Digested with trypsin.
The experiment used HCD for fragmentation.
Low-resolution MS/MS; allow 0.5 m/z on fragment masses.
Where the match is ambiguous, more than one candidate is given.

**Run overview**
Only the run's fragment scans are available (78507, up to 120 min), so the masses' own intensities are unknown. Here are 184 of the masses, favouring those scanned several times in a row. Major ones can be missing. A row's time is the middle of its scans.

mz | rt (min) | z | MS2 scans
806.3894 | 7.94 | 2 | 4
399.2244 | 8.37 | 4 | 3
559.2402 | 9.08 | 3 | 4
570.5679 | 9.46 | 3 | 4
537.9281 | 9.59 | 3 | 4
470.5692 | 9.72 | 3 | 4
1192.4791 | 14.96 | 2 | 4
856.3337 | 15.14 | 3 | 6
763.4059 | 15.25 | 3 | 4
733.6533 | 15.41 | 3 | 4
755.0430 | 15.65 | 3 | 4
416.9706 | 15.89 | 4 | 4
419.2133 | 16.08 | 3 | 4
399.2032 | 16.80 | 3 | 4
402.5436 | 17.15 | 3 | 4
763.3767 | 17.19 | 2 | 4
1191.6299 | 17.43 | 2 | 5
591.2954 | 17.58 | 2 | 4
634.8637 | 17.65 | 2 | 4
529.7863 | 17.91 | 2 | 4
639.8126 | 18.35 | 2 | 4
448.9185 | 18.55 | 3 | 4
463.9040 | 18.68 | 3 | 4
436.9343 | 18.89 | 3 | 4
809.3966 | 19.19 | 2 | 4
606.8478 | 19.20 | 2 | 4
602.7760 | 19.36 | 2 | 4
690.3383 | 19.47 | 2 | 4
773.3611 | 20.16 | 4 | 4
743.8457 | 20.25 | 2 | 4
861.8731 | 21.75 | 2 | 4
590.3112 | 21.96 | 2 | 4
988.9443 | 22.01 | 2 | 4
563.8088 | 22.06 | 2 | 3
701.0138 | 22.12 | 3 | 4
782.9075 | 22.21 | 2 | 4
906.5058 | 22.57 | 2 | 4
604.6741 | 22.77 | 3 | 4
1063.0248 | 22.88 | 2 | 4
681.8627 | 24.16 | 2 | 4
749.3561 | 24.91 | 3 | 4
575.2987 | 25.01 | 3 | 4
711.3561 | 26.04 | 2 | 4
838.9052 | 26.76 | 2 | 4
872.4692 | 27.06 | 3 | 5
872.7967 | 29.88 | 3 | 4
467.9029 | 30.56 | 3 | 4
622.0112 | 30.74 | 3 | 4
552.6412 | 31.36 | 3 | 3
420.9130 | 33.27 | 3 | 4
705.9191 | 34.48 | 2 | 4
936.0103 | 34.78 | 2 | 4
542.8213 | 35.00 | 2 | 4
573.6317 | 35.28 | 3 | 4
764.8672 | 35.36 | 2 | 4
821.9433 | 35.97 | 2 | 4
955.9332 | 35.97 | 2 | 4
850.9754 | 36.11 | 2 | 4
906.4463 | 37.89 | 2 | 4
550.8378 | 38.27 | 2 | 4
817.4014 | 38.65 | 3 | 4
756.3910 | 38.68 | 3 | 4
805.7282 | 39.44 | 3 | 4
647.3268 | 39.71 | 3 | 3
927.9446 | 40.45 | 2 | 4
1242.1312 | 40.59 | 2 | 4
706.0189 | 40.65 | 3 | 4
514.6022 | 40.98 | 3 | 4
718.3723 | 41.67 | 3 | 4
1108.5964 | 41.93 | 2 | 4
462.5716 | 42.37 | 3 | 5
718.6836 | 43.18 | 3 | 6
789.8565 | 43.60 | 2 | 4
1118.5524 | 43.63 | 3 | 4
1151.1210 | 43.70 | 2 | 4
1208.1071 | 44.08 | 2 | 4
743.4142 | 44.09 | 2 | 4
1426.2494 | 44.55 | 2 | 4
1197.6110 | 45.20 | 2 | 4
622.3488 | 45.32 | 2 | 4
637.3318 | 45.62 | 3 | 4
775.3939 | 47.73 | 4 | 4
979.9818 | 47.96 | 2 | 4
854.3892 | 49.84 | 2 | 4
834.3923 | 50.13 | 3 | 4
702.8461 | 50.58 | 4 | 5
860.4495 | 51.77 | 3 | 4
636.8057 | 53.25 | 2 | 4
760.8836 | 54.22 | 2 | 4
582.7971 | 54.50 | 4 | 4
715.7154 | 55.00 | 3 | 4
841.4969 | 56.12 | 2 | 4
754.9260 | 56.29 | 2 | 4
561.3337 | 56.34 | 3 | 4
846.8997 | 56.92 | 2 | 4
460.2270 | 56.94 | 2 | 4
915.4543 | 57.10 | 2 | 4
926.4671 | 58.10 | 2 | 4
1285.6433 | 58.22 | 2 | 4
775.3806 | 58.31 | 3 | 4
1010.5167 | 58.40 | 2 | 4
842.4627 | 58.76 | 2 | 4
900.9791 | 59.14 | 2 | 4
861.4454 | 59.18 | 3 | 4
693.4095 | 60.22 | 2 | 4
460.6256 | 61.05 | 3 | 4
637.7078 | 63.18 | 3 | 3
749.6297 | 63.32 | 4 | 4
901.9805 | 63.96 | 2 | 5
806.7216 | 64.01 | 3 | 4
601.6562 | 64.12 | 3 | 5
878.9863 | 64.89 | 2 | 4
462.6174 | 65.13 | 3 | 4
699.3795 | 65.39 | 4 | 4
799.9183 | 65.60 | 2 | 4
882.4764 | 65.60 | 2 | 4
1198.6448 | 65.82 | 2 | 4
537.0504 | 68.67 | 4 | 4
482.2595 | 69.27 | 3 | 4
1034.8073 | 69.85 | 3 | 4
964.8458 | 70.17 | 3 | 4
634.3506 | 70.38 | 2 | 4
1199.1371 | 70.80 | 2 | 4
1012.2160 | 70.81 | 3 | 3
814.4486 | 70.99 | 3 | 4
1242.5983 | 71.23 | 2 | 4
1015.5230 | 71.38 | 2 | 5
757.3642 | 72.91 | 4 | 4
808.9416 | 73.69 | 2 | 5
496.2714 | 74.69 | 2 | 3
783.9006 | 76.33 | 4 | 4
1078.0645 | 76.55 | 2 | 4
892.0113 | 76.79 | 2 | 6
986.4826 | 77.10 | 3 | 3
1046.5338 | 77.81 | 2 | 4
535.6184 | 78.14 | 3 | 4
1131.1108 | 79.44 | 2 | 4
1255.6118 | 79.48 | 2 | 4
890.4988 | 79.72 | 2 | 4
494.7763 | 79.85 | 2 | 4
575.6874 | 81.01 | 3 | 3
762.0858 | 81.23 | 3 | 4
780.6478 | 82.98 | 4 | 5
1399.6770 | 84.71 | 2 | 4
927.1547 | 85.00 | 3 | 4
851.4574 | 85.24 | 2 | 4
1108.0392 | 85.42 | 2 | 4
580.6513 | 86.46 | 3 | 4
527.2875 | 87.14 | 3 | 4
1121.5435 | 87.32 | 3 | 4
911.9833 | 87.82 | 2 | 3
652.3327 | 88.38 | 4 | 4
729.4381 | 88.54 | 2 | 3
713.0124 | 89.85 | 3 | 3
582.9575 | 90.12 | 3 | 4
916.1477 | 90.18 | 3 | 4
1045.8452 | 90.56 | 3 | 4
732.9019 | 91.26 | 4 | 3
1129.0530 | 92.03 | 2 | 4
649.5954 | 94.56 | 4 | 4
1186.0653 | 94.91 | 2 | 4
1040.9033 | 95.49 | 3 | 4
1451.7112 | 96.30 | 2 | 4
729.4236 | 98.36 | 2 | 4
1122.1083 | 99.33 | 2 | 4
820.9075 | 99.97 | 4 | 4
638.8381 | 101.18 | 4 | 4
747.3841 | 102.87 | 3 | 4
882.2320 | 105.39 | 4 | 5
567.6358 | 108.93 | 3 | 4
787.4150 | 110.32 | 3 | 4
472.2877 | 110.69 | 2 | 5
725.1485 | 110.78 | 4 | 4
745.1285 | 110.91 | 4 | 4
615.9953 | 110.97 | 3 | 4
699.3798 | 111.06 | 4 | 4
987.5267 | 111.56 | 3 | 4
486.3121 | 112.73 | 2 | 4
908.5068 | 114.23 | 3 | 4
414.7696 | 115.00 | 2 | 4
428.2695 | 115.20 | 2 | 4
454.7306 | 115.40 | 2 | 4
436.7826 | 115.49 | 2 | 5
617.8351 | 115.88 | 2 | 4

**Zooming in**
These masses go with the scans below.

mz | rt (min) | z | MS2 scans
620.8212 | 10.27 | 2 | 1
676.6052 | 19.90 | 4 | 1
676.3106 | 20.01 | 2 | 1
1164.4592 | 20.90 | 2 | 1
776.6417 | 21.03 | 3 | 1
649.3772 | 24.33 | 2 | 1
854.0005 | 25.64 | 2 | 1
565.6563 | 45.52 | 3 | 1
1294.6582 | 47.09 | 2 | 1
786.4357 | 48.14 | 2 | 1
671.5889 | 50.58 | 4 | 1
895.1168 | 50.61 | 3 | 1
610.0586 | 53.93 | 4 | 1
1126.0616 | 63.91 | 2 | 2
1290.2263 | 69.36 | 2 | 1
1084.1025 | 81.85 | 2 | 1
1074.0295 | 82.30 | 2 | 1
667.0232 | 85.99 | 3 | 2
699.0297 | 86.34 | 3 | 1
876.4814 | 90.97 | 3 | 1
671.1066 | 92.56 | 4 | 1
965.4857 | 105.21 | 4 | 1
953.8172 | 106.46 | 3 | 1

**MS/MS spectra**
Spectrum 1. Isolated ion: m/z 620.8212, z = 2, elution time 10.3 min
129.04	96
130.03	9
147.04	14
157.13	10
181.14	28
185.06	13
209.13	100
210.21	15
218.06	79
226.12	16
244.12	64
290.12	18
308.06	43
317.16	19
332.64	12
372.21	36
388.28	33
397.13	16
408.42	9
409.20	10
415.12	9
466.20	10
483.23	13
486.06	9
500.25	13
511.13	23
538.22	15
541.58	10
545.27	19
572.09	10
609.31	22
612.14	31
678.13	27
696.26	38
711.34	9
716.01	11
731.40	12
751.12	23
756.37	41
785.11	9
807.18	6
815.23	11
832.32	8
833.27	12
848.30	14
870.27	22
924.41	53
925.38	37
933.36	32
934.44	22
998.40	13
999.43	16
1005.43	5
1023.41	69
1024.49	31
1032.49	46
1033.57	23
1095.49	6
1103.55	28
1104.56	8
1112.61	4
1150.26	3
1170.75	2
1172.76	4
Peptide matches:
* HAVTEASPMVKA, probability 99%
Peak labels:
181.14: a2+
209.13: b2+
218.06: y2+
290.12: b3-H2O+
308.06: b3+
317.16: y3+
397.13: b8++
409.20: b4+
538.22: b5+
545.27: y5+
609.31: b6+
612.14: precursor-H2O++
696.26: b7+
832.32: y8+
924.41: b9+
925.38: b9+ isotope
933.36: y9+
934.44: y9+ isotope
1005.43: b10-H2O+
1023.41: b10+
1024.49: b10+ isotope
1032.49: y10+
1033.57: y10+ isotope
1103.55: y11+
1104.56: y11+ isotope

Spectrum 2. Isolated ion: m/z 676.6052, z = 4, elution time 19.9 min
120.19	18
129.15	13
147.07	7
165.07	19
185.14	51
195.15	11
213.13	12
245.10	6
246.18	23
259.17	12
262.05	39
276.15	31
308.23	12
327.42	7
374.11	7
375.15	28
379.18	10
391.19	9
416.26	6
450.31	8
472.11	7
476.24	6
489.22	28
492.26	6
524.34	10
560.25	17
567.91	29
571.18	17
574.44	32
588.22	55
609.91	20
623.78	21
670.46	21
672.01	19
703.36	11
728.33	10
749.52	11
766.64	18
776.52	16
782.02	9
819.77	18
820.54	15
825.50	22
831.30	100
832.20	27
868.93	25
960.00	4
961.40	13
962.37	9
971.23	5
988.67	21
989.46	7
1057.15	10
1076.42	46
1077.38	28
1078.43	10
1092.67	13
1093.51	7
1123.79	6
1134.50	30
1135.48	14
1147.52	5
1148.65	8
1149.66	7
Peptide matches:
* VIGHLAHGNLEYKHPYLEDRDVK, probability 99%
Peak labels:
129.15: y1-H2O+
147.07: y1+
185.14: a2+
195.15: b2-H2O+
213.13: b2+
246.18: y2+
259.17: y4++
450.31: b9++
492.26: a5+
567.91: y9++
571.18: b11++
728.33: b7+
766.64: y19+++
776.52: b14-H2O++
782.02: y12++ or b20+++
831.30: y21+++
868.93: y22+++
960.00: y15++
988.67: y16++
1057.15: y17++
1092.67: y18++
1134.50: y9+
1135.48: y9+ isotope

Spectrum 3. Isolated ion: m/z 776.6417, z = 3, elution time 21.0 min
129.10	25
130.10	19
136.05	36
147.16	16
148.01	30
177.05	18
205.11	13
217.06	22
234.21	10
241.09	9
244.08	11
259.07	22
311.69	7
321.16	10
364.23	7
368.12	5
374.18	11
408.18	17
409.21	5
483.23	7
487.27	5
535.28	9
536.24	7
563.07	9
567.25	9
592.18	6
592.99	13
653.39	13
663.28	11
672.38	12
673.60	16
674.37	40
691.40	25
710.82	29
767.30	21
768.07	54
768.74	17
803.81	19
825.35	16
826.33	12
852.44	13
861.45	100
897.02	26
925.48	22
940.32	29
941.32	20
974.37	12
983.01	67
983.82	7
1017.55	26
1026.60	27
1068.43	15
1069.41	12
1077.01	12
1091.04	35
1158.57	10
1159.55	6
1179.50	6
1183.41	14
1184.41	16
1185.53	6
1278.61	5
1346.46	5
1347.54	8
Peptide matches:
* ERRDDFANETADDADAGDSEE, probability 99%
Peak labels:
148.01: y1+
259.07: y2-H2O+
364.23: y3+
567.25: b9++
653.39: b11++
672.38: b5+
710.82: b12++
768.07: b13++
803.81: b14++
852.44: b15-H2O++
861.45: b15++
897.02: b16++
925.48: b17++
983.01: b18++
1017.55: b19-H2O++
1026.60: b19++
1091.04: b20++

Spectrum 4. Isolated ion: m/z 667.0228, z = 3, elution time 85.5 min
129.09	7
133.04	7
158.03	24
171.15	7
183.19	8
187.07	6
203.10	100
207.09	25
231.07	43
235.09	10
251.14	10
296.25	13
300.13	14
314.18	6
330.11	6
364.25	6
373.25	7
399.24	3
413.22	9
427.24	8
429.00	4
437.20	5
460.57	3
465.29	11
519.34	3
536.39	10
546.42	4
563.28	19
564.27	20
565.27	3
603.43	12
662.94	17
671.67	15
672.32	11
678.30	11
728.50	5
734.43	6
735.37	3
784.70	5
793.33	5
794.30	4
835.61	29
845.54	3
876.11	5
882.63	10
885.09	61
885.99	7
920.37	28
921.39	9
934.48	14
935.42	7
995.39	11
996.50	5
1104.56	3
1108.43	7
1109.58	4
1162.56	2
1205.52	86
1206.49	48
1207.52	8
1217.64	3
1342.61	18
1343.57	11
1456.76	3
Peptide matches:
* MVVTLIHPIAMDDGLRFA, probability 99%
Peak labels:
203.10: a2+
231.07: b2+
330.11: b3+
413.22: b4-H2O+
563.28: y5+
603.43: y11++
662.94: y12-H2O++
671.67: y12++
678.30: y6+
728.50: y13++
793.33: y7+
835.61: y15++
876.11: y16-H2O++
885.09: y16++
934.48: y17++
995.39: y9+
996.50: y9+ isotope
1108.43: y10+
1109.58: y10+ isotope
1205.52: y11+
1206.49: y11+ isotope
1342.61: y12+
1343.57: y12+ isotope

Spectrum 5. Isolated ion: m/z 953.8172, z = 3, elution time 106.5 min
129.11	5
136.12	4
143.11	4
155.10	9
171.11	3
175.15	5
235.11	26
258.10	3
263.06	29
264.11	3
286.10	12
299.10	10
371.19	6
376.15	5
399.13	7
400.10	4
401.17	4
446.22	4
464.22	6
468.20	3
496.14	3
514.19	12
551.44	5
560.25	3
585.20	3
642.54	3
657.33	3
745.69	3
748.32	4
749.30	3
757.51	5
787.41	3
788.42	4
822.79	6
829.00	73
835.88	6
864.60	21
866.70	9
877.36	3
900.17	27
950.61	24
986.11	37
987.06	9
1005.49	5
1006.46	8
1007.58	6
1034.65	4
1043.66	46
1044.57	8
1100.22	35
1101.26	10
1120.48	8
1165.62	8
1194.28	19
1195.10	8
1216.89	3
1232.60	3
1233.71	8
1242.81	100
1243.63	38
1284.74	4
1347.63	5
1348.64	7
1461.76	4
Peptide matches:
* DFLPGMLDATAGGVVQADEQLLESARR, probability 99%
Peak labels:
175.15: y1+
235.11: a2+
263.06: b2+
376.15: b3+
551.44: y9++
829.00: y24+++
835.88: y15++
864.60: y16++
866.70: y25+++
900.17: y17++
950.61: y18++
986.11: y19++
1034.65: y20-H2O++
1043.66: y20++
1100.22: y21++
1165.62: y22++
1194.28: y23++
1233.71: y24-H2O++
1242.81: y24++

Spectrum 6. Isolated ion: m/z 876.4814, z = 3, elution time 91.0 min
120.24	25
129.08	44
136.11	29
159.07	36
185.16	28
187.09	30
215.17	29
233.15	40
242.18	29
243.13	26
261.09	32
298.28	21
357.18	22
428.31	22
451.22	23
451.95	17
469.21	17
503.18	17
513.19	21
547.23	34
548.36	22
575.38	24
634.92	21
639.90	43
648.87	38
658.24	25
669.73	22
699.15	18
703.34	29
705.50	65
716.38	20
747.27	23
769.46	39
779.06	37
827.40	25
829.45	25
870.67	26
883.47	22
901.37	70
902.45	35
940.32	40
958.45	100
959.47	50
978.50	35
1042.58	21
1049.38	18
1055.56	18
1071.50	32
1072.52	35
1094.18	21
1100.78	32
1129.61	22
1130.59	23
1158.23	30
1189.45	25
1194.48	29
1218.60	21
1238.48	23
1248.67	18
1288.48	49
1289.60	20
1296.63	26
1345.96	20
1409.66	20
Peptide matches:
* AGLADPNRPIGSFLFLGPTGVGKTEL, probability 99%
Peak labels:
129.08: b2+
242.18: b3+
261.09: y2+
451.22: y9++
503.18: b10++
547.23: y5+
575.38: b12++
639.90: b13-H2O++
648.87: b13++
703.34: y7+
705.50: b14++
779.06: b15++
870.67: precursor-H2O+++
883.47: y9-H2O+
901.37: y9+
902.45: y9+ isotope
958.45: y10+
959.47: y10+ isotope
1071.50: y11+
1100.78: y21++
1158.23: y22++
1218.60: y12+
1248.67: b25++
1296.63: b13+
1409.66: b14+

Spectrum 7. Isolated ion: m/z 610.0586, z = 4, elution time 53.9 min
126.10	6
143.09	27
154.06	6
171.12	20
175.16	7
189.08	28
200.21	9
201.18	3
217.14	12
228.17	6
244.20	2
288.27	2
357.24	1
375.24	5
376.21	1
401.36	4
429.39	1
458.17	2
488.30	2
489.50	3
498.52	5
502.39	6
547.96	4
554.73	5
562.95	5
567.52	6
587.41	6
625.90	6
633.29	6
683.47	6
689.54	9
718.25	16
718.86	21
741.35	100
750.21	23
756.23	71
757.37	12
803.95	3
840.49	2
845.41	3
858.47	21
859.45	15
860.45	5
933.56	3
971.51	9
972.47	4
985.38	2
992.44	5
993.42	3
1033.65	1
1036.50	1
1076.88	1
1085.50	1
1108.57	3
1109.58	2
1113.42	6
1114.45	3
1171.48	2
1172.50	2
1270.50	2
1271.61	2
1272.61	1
Peptide matches:
* SEN(+0.98)GYRTYTQQHLNELTLLR, probability 75%
* SENGYRTYTQ(+0.98)QHLNELTLLR, probability 10%
* SENGYRTYTQQ(+0.98)HLNELTLLR, probability 5%
* SENGYRTYTQQHLN(+0.98)ELTLLR, probability 5%
The site of the modification is ambiguous.
Peak labels (best match):
175.16: y1+
189.08: a2+
217.14: b2+
288.27: y2+
401.36: y3+
502.39: y4+
741.35: y18+++
840.49: y7-H2O+
858.47: y7+
859.45: y7+ isotope
971.51: y8+
972.47: b8+
1108.57: y9+
1109.58: y9+ isotope

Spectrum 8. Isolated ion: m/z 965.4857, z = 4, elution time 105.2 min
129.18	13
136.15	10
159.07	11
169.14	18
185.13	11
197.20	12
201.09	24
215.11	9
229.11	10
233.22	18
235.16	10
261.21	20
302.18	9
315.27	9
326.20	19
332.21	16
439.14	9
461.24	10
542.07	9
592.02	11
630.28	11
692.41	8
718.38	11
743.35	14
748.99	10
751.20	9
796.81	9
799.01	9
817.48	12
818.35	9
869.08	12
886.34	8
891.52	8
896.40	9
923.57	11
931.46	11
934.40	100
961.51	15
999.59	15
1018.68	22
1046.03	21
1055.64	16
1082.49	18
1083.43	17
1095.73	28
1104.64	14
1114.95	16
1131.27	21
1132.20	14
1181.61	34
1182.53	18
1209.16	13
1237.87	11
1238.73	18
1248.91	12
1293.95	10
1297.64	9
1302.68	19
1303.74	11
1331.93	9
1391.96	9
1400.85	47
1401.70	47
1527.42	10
Peptide matches: unassigned

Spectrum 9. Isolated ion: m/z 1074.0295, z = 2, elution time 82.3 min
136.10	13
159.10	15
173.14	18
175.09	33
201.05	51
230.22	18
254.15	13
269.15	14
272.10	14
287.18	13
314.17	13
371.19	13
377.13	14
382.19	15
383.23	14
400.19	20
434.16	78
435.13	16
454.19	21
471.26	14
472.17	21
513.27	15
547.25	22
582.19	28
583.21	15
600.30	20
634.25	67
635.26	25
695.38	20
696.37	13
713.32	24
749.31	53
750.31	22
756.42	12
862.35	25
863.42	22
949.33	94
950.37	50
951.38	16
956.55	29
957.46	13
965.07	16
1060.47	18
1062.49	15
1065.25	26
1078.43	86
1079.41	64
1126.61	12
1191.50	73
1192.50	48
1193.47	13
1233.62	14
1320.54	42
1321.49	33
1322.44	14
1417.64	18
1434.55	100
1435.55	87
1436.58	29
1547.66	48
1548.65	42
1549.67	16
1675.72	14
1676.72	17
Peptide matches:
* AELGTQLNELESLDSLGSDR, probability 99%
Peak labels:
173.14: a2+
175.09: y1+
201.05: b2+
272.10: y2-H2O+
314.17: b3+
371.19: b4+
377.13: y3+
434.16: y4+
435.13: y4+ isotope
454.19: b5-H2O+
472.17: b5+
547.25: y5+
582.19: b6-H2O+
600.30: b6+
634.25: y6+
635.26: y6+ isotope
695.38: b7-H2O+
713.32: b7+
749.31: y7+
750.31: y7+ isotope
862.35: y8+
949.33: y9+
950.37: y9+ isotope
956.55: b9+
957.46: b9+ isotope
965.07: y18-H2O++
1060.47: y10-H2O+
1065.25: precursor-H2O++
1078.43: y10+
1079.41: y10+ isotope
1191.50: y11+
1192.50: y11+ isotope
1320.54: y12+
1321.49: y12+ isotope
1417.64: y13-NH3+
1434.55: y13+
1435.55: y13+ isotope
1547.66: y14+
1548.65: y14+ isotope
1675.72: y15+
1676.72: y15+ isotope

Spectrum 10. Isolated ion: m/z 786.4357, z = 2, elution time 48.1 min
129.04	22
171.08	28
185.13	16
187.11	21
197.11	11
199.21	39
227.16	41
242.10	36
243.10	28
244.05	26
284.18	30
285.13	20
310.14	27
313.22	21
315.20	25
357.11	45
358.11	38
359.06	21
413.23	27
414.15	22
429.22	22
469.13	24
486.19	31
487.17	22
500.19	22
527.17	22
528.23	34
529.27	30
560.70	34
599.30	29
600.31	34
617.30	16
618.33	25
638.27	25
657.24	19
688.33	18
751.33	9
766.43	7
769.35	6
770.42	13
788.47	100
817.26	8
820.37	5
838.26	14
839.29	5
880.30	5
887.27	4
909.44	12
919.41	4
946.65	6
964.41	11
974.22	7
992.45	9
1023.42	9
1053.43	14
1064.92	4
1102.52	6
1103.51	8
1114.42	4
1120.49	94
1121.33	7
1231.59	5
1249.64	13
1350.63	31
Peptide matches:
* ENM(+15.99)KAVLIGMKPPK, probability 85%
Peak labels:
129.04: y1-H2O+
227.16: y2-NH3+ or b2-NH3+
244.05: b2+ or y2+
469.13: y4+
527.17: y10++
600.31: y5+
657.24: y6+
770.42: y7+
1053.43: y10+
1103.51: b10+
1231.59: b11+

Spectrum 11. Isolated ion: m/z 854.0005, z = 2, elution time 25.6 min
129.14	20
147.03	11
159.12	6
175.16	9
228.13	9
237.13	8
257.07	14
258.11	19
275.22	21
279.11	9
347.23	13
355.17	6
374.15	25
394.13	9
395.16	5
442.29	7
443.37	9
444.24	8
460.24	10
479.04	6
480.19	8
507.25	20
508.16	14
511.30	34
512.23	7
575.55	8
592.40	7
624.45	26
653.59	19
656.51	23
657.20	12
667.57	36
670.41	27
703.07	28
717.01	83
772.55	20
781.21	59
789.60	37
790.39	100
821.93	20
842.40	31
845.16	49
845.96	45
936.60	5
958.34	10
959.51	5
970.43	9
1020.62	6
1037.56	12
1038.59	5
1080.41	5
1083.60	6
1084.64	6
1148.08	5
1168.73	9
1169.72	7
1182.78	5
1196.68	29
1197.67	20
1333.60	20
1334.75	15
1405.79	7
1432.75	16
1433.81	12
Peptide matches:
* SVVRLDGDKLIHVQK, probability 99%
Peak labels:
129.14: y1-H2O+
147.03: y1+
159.12: a2+
257.07: y2-H2O+
258.11: a3+ or y2-NH3+
275.22: y2+
374.15: y3+
442.29: b4+
511.30: y4+
512.23: y4+ isotope
624.45: y5+
667.57: b12++
670.41: b6+
717.01: b13++
781.21: b14++
842.40: b8+
845.16: precursor-H2O++
970.43: b9+
1020.62: y9-NH3+
1037.56: y9+
1038.59: y9+ isotope
1083.60: b10+
1168.73: a11+
1196.68: b11+
1197.67: b11+ isotope
1333.60: b12+
1334.75: b12+ isotope
1432.75: b13+
1433.81: b13+ isotope

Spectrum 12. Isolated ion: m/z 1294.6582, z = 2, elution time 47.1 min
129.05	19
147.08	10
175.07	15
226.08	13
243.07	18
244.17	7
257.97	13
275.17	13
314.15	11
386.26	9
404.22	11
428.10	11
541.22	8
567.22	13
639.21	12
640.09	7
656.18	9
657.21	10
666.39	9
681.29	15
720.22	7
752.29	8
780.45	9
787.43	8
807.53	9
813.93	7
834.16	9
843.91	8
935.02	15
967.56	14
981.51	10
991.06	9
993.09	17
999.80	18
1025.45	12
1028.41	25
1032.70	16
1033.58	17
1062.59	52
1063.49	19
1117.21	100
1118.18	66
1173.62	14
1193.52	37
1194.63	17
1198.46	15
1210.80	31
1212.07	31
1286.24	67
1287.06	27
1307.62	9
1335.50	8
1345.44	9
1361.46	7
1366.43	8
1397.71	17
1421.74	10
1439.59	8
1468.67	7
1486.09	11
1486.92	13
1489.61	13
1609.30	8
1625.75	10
Peptide matches:
* NQANLDIAEIRQQQSVVNYEQK, probability 85%
* NQANLDLAEIRQQQSVVNYEQK, probability 10%
The sequence fits with Ile and with Leu.
Peak labels (best match):
129.05: y1-H2O+
147.08: y1+
226.08: b2-NH3+
243.07: b2+
275.17: y2+
314.15: b3+
386.26: y3-H2O+
404.22: y3+
428.10: b4+
541.22: b5+
567.22: y4+
639.21: b6-NH3+
656.18: b6+
681.29: y5+
752.29: b7-NH3+
780.45: y6+
1173.62: y20++

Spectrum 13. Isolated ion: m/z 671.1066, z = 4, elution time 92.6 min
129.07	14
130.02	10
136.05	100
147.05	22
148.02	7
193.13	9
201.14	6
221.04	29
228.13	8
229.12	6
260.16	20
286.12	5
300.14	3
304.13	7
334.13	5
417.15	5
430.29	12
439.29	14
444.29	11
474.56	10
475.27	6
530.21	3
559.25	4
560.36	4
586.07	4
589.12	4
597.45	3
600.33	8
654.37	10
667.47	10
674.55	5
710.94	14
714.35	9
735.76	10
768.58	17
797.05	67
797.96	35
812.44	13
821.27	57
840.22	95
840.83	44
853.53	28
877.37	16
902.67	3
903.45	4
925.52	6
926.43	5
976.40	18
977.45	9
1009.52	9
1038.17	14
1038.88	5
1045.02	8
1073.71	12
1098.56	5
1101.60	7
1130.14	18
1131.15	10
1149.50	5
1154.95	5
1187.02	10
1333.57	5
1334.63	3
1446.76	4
Peptide matches:
* YGASVRQDVLGDLMSRNFIDAIIK, probability 99%
Peak labels:
129.07: y1-H2O+
136.05: imm Y
147.05: y1+
193.13: a2+
221.04: b2+
260.16: y2+
430.29: b8-H2O++
439.29: b8++
444.29: y4+
474.56: y12+++
559.25: y5+
654.37: y6-H2O+ or y11++
710.94: y12++
735.76: y19+++
768.58: y13++ or y20+++
797.05: y14++ or b15++
821.27: y22+++
840.22: y23+++
853.53: y15++
877.37: b8+
903.45: y16++
976.40: b9+
977.45: b9+ isotope
1154.95: b21++

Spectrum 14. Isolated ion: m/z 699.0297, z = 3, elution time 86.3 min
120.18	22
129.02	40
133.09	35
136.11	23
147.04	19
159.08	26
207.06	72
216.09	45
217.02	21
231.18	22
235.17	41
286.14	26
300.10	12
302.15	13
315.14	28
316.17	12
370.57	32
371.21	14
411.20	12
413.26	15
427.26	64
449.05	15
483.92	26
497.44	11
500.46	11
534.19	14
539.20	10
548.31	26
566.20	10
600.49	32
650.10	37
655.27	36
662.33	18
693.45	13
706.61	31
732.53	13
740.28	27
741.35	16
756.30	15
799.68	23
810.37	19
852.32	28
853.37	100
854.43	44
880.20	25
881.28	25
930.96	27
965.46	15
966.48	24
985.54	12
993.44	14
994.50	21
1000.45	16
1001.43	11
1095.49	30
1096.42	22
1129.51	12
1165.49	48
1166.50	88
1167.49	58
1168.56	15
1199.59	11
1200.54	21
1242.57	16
Peptide matches:
* SFFDWLVSQNELKANPAK at M+1, probability 90%
* SFFDWLVSQN(+0.98)ELKANPAK, probability 5%
A deamidated peptide is hard to tell from a heavier isotope of the unmodified one.
Peak labels (best match):
120.18: imm F
129.02: y1-H2O+
147.04: y1+
159.08: imm W
207.06: a2+
235.17: b2+
315.14: y3+
411.20: y4-H2O+
500.46: y5+
600.49: y11++
650.10: y12++
706.61: y13++
799.68: y14++
965.46: b17-H2O++ or b8-NH3+
1199.59: y11+

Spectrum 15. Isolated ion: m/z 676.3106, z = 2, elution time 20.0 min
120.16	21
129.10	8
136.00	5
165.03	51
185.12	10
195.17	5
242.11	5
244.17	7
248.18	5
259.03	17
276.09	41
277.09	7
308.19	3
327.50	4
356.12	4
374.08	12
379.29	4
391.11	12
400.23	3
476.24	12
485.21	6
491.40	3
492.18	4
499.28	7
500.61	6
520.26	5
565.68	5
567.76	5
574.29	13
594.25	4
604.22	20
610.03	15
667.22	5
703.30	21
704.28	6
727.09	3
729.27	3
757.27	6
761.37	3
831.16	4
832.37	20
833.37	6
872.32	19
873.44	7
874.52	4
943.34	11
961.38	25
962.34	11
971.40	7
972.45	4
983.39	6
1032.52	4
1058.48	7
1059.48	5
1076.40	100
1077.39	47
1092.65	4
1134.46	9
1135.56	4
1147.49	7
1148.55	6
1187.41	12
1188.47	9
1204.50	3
Peptide matches:
* FQDEEVQRDVS, probability 99%
Peak labels:
248.18: a2+
259.03: b2-NH3+
276.09: b2+
374.08: b3-NH3+
391.11: b3+
476.24: y4+
492.18: a4+
520.26: b4+
574.29: b9++
604.22: y5+
667.22: precursor-H2O++
703.30: y6+
704.28: y6+ isotope
832.37: y7+
833.37: y7+ isotope
943.34: y8-H2O+
961.38: y8+
962.34: y8+ isotope
1032.52: b8+
1058.48: y9-H2O+
1076.40: y9+
1077.39: y9+ isotope
1147.49: b9+
1148.55: b9+ isotope
1187.41: y10-NH3+
1188.47: y10-NH3+ isotope
1204.50: y10+

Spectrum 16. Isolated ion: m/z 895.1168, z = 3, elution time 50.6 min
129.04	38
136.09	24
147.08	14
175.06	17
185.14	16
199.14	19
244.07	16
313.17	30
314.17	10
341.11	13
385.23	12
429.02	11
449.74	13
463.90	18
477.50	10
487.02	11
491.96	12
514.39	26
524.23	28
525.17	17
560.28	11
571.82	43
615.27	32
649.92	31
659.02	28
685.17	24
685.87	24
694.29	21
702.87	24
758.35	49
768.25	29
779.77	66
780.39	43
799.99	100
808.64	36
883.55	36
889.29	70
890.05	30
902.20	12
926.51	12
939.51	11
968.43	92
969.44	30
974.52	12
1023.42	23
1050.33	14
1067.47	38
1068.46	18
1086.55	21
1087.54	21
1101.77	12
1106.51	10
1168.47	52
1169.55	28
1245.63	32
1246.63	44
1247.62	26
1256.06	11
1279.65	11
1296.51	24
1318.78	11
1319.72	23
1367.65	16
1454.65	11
Peptide matches:
* LLRFASTHTDSSAQTVSLEDYVSR, probability 99%
Peak labels:
136.09: imm Y
175.06: y1+
199.14: a2+
244.07: y2-H2O+
463.90: b8++
514.39: b9++
524.23: y4+
571.82: b10++
615.27: b11++
649.92: b12-H2O++
659.02: b12++
694.29: b13++
758.35: b14++
768.25: y6+
799.99: b15-H2O++
889.29: precursor-H2O+++
902.20: b17++
926.51: b8+
968.43: y8+
969.44: y8+ isotope
1023.42: b19++
1067.47: y9+
1068.46: y9+ isotope
1168.47: y10+
1169.55: y10+ isotope
1279.65: y11-NH3+
1296.51: y11+
1367.65: y12+
1454.65: y13+

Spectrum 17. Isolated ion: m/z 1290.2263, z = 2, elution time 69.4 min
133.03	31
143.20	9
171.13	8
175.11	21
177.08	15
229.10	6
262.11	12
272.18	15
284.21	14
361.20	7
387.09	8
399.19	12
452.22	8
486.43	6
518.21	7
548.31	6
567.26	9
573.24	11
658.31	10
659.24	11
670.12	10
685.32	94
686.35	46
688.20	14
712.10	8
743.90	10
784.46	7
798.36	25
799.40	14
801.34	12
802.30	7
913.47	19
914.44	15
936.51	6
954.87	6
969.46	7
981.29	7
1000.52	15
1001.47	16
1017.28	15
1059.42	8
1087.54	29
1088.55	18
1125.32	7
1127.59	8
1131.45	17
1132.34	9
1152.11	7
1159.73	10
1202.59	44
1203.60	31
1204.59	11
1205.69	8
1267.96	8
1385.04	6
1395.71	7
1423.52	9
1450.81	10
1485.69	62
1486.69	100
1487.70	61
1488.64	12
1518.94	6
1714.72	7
Peptide matches: unassigned

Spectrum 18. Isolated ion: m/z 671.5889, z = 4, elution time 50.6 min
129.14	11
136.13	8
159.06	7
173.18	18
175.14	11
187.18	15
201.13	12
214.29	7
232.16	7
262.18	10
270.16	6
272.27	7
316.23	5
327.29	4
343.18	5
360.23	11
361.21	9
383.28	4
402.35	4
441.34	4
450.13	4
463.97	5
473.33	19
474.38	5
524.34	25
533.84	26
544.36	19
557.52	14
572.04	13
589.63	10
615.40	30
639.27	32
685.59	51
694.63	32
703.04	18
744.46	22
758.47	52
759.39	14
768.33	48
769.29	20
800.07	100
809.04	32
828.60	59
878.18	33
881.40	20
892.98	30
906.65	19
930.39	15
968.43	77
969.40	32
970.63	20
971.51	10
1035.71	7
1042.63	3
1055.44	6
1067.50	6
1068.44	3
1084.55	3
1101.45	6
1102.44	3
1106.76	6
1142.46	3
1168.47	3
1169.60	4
The same neutral mass as scan 16, in a different charge state and at about the same time. The peaks in common include that scan's b13++, b14++, y1+, y4+, y6+, y8+, y9+ and y10+.
Peptide matches:
* LLRFASTHTDSSAQTVSLEDYVSR, probability 99%
Peak labels:
136.13: imm Y
175.14: y1+
262.18: y2+
343.18: y3-H2O+
361.21: y3+
383.28: b3+
441.34: y7++
463.97: b8++
524.34: y4+
572.04: b10++
615.40: b11++
639.27: y5+
685.59: b13-H2O++
694.63: b13++
758.47: b14++
768.33: y6+
769.29: y6+ isotope
800.07: b15-H2O++
809.04: b15++
828.60: y15++
881.40: y7+
892.98: b17-H2O++
968.43: y8+
969.40: y8+ isotope
1067.50: y9+
1168.47: y10+

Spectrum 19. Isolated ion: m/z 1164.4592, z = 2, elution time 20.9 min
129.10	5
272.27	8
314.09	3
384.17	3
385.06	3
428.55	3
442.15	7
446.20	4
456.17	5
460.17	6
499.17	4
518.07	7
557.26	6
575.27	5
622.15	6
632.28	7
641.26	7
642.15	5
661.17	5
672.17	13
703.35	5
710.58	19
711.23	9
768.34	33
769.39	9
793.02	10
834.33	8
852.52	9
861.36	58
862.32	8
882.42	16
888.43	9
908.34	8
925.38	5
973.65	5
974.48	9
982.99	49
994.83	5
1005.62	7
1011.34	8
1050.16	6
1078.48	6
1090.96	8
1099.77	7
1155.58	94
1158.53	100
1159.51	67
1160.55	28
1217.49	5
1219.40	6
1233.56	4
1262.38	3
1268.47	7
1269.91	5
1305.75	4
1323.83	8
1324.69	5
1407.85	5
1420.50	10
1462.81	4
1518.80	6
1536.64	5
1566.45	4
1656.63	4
The same neutral mass as scan 3, in a different charge state and at about the same time. Shared peaks include that scan's b5+, b13++, b15++ and b18++.
Peptide matches:
* ERRDDFANETADDADAGDSEE, probability 99%
Peak labels:
442.15: b3+
518.07: y5-H2O+
557.26: b4+
672.17: b5+
710.58: b12++ or y14-H2O++
768.34: b13++
793.02: y8+
852.52: b15-H2O++
861.36: b15++
908.34: y9+
982.99: b18++
1090.96: b20++ or y20-H2O++
1099.77: y20++
1155.58: precursor-H2O++
1217.49: b10-NH3+
1420.50: b12+
1656.63: y16+

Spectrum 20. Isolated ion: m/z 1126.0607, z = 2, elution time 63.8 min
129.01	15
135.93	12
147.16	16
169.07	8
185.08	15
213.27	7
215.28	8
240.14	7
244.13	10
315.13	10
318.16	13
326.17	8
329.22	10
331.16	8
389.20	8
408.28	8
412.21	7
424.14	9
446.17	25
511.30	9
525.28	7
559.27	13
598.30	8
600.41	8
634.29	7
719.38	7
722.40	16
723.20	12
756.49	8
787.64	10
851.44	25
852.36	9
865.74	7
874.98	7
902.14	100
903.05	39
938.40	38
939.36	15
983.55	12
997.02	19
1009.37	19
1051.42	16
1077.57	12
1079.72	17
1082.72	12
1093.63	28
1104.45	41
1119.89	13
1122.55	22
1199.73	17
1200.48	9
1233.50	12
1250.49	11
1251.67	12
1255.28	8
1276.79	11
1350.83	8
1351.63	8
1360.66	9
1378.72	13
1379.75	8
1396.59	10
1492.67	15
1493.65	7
Peptide matches:
* VIGTATSENGAQAISEYLGANGK, probability 99%
Peak labels:
129.01: y1-H2O+
135.93: imm Y
147.16: y1+
185.08: a2+
213.27: b2+
318.16: y3+
389.20: y4+
424.14: b5-H2O+
446.17: y5+
525.28: b6-H2O+
559.27: y6+
722.40: y7+
851.44: y8+
852.36: y8+ isotope
938.40: y9+
939.36: y9+ isotope
983.55: b11-H2O+
1051.42: y10+
1122.55: y11+
1233.50: y12-NH3+
1250.49: y12+
1360.66: y14-H2O+
1378.72: y14+
1379.75: y14+ isotope
1492.67: y15+
1493.65: y15+ isotope

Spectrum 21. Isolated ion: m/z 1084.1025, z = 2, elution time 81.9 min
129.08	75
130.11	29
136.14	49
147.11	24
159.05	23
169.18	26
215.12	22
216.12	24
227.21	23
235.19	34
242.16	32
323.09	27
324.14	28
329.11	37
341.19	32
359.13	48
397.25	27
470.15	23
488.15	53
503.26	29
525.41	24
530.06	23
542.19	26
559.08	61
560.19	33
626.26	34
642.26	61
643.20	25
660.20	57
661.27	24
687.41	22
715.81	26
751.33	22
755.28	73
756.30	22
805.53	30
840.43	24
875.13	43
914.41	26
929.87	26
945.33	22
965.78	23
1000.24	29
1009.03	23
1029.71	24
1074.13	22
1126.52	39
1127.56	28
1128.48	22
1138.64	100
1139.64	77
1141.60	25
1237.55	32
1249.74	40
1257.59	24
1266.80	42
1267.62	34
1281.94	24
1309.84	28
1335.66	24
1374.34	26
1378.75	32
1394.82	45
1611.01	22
Peptide matches:
* (+42.01)-STQEATLQQPLLQAIDLKK, probability 99%
Peak labels:
129.08: y1-H2O+
147.11: y1+
341.19: b3-H2O+
359.13: b3+
470.15: b4-H2O+
488.15: b4+
503.26: y4+
542.19: b5-NH3+
559.08: b5+
642.26: b6-H2O+
660.20: b6+
661.27: b6+ isotope
687.41: y6+
755.28: b7-H2O+
840.43: y15++
1126.52: b10+
1127.56: b10+ isotope
1138.64: y10+
1139.64: y10+ isotope
1249.74: y11-NH3+
1266.80: y11+
1267.62: y11+ isotope
1335.66: b12-NH3+
1394.82: y12+

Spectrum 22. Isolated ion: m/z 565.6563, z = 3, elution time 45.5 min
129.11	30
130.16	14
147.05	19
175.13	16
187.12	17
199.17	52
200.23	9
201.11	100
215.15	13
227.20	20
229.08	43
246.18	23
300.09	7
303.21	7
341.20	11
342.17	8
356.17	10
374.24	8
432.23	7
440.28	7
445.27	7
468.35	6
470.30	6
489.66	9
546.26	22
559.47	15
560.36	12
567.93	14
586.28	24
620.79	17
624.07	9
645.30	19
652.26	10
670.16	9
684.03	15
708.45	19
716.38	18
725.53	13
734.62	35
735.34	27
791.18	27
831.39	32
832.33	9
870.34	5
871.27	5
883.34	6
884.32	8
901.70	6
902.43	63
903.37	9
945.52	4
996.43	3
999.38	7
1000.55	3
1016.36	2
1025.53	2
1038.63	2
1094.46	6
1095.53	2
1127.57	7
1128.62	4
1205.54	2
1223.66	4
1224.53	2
Peptide matches:
* LLEVIKEHFPQDVK, probability 99%
Peak labels:
129.11: y1-H2O+
147.05: y1+
199.17: a2+
227.20: b2+
229.08: y2-NH3+
246.18: y2+
356.17: b3+
546.26: b9-H2O++
586.28: y5+
620.79: y10++
670.16: y11++
716.38: y6-NH3+ or b12-H2O++
725.53: b12++
734.62: y12++
870.34: y7+
945.52: b8-NH3+
999.38: y8+
1000.55: y8+ isotope
1127.57: y9+
1128.62: y9+ isotope
1223.66: y10-NH3+
1224.53: y10-NH3+ isotope

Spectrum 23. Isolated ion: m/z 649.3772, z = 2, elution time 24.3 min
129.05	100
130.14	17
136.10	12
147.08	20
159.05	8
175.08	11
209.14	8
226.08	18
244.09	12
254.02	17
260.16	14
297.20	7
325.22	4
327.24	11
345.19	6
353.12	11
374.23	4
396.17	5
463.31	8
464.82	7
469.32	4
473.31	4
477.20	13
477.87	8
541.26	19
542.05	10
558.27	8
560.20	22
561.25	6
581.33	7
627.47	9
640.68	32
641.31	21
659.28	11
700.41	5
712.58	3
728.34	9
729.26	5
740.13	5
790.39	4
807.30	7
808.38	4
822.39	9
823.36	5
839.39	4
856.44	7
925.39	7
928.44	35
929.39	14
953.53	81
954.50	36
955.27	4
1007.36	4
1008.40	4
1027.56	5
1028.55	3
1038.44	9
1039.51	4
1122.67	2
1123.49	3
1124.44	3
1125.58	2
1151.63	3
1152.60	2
Peptide matches:
* TDKPQAVNALLK, probability 99%
Peak labels:
129.05: y1-H2O+
147.08: y1+
260.16: y2+
327.24: b3-H2O+
345.19: b3+
477.20: y9++
541.26: y5-NH3+ or y10++
558.27: y5+
640.68: precursor-H2O++
641.31: b6+
728.34: y7+
729.26: y7+ isotope
839.39: y8-NH3+
856.44: y8+
925.39: b9+
953.53: y9+
954.50: y9+ isotope
1038.44: b10+
1039.51: b10+ isotope
1151.63: b11+
1152.60: b11+ isotope

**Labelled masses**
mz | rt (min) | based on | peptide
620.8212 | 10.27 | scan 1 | HAVTEASPMVKA
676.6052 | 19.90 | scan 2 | VIGHLAHGNLEYKHPYLEDRDVK
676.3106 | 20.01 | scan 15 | FQDEEVQRDVS
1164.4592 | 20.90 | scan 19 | ERRDDFANETADDADAGDSEE
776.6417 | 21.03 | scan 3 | ERRDDFANETADDADAGDSEE
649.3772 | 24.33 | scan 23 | TDKPQAVNALLK
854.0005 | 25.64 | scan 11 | SVVRLDGDKLIHVQK
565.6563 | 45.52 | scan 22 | LLEVIKEHFPQDVK
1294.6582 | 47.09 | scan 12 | NQANLDIAEIRQQQSVVNYEQK
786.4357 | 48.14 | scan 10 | ENM(+15.99)KAVLIGMKPPK
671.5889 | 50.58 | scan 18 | LLRFASTHTDSSAQTVSLEDYVSR
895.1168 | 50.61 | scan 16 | LLRFASTHTDSSAQTVSLEDYVSR
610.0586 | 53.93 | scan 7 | SEN(+0.98)GYRTYTQQHLNELTLLR (site uncertain)
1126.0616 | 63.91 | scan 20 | VIGTATSENGAQAISEYLGANGK
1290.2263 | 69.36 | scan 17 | unknown
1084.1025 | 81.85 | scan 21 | (+42.01)-STQEATLQQPLLQAIDLKK
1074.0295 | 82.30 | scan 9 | AELGTQLNELESLDSLGSDR
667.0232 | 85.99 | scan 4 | MVVTLIHPIAMDDGLRFA
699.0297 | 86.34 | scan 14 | SFFDWLVSQNELKANPAK at M+1
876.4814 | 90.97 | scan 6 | AGLADPNRPIGSFLFLGPTGVGKTEL
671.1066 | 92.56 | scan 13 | YGASVRQDVLGDLMSRNFIDAIIK
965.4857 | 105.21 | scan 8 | unknown
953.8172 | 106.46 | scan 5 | DFLPGMLDATAGGVVQADEQLLESARR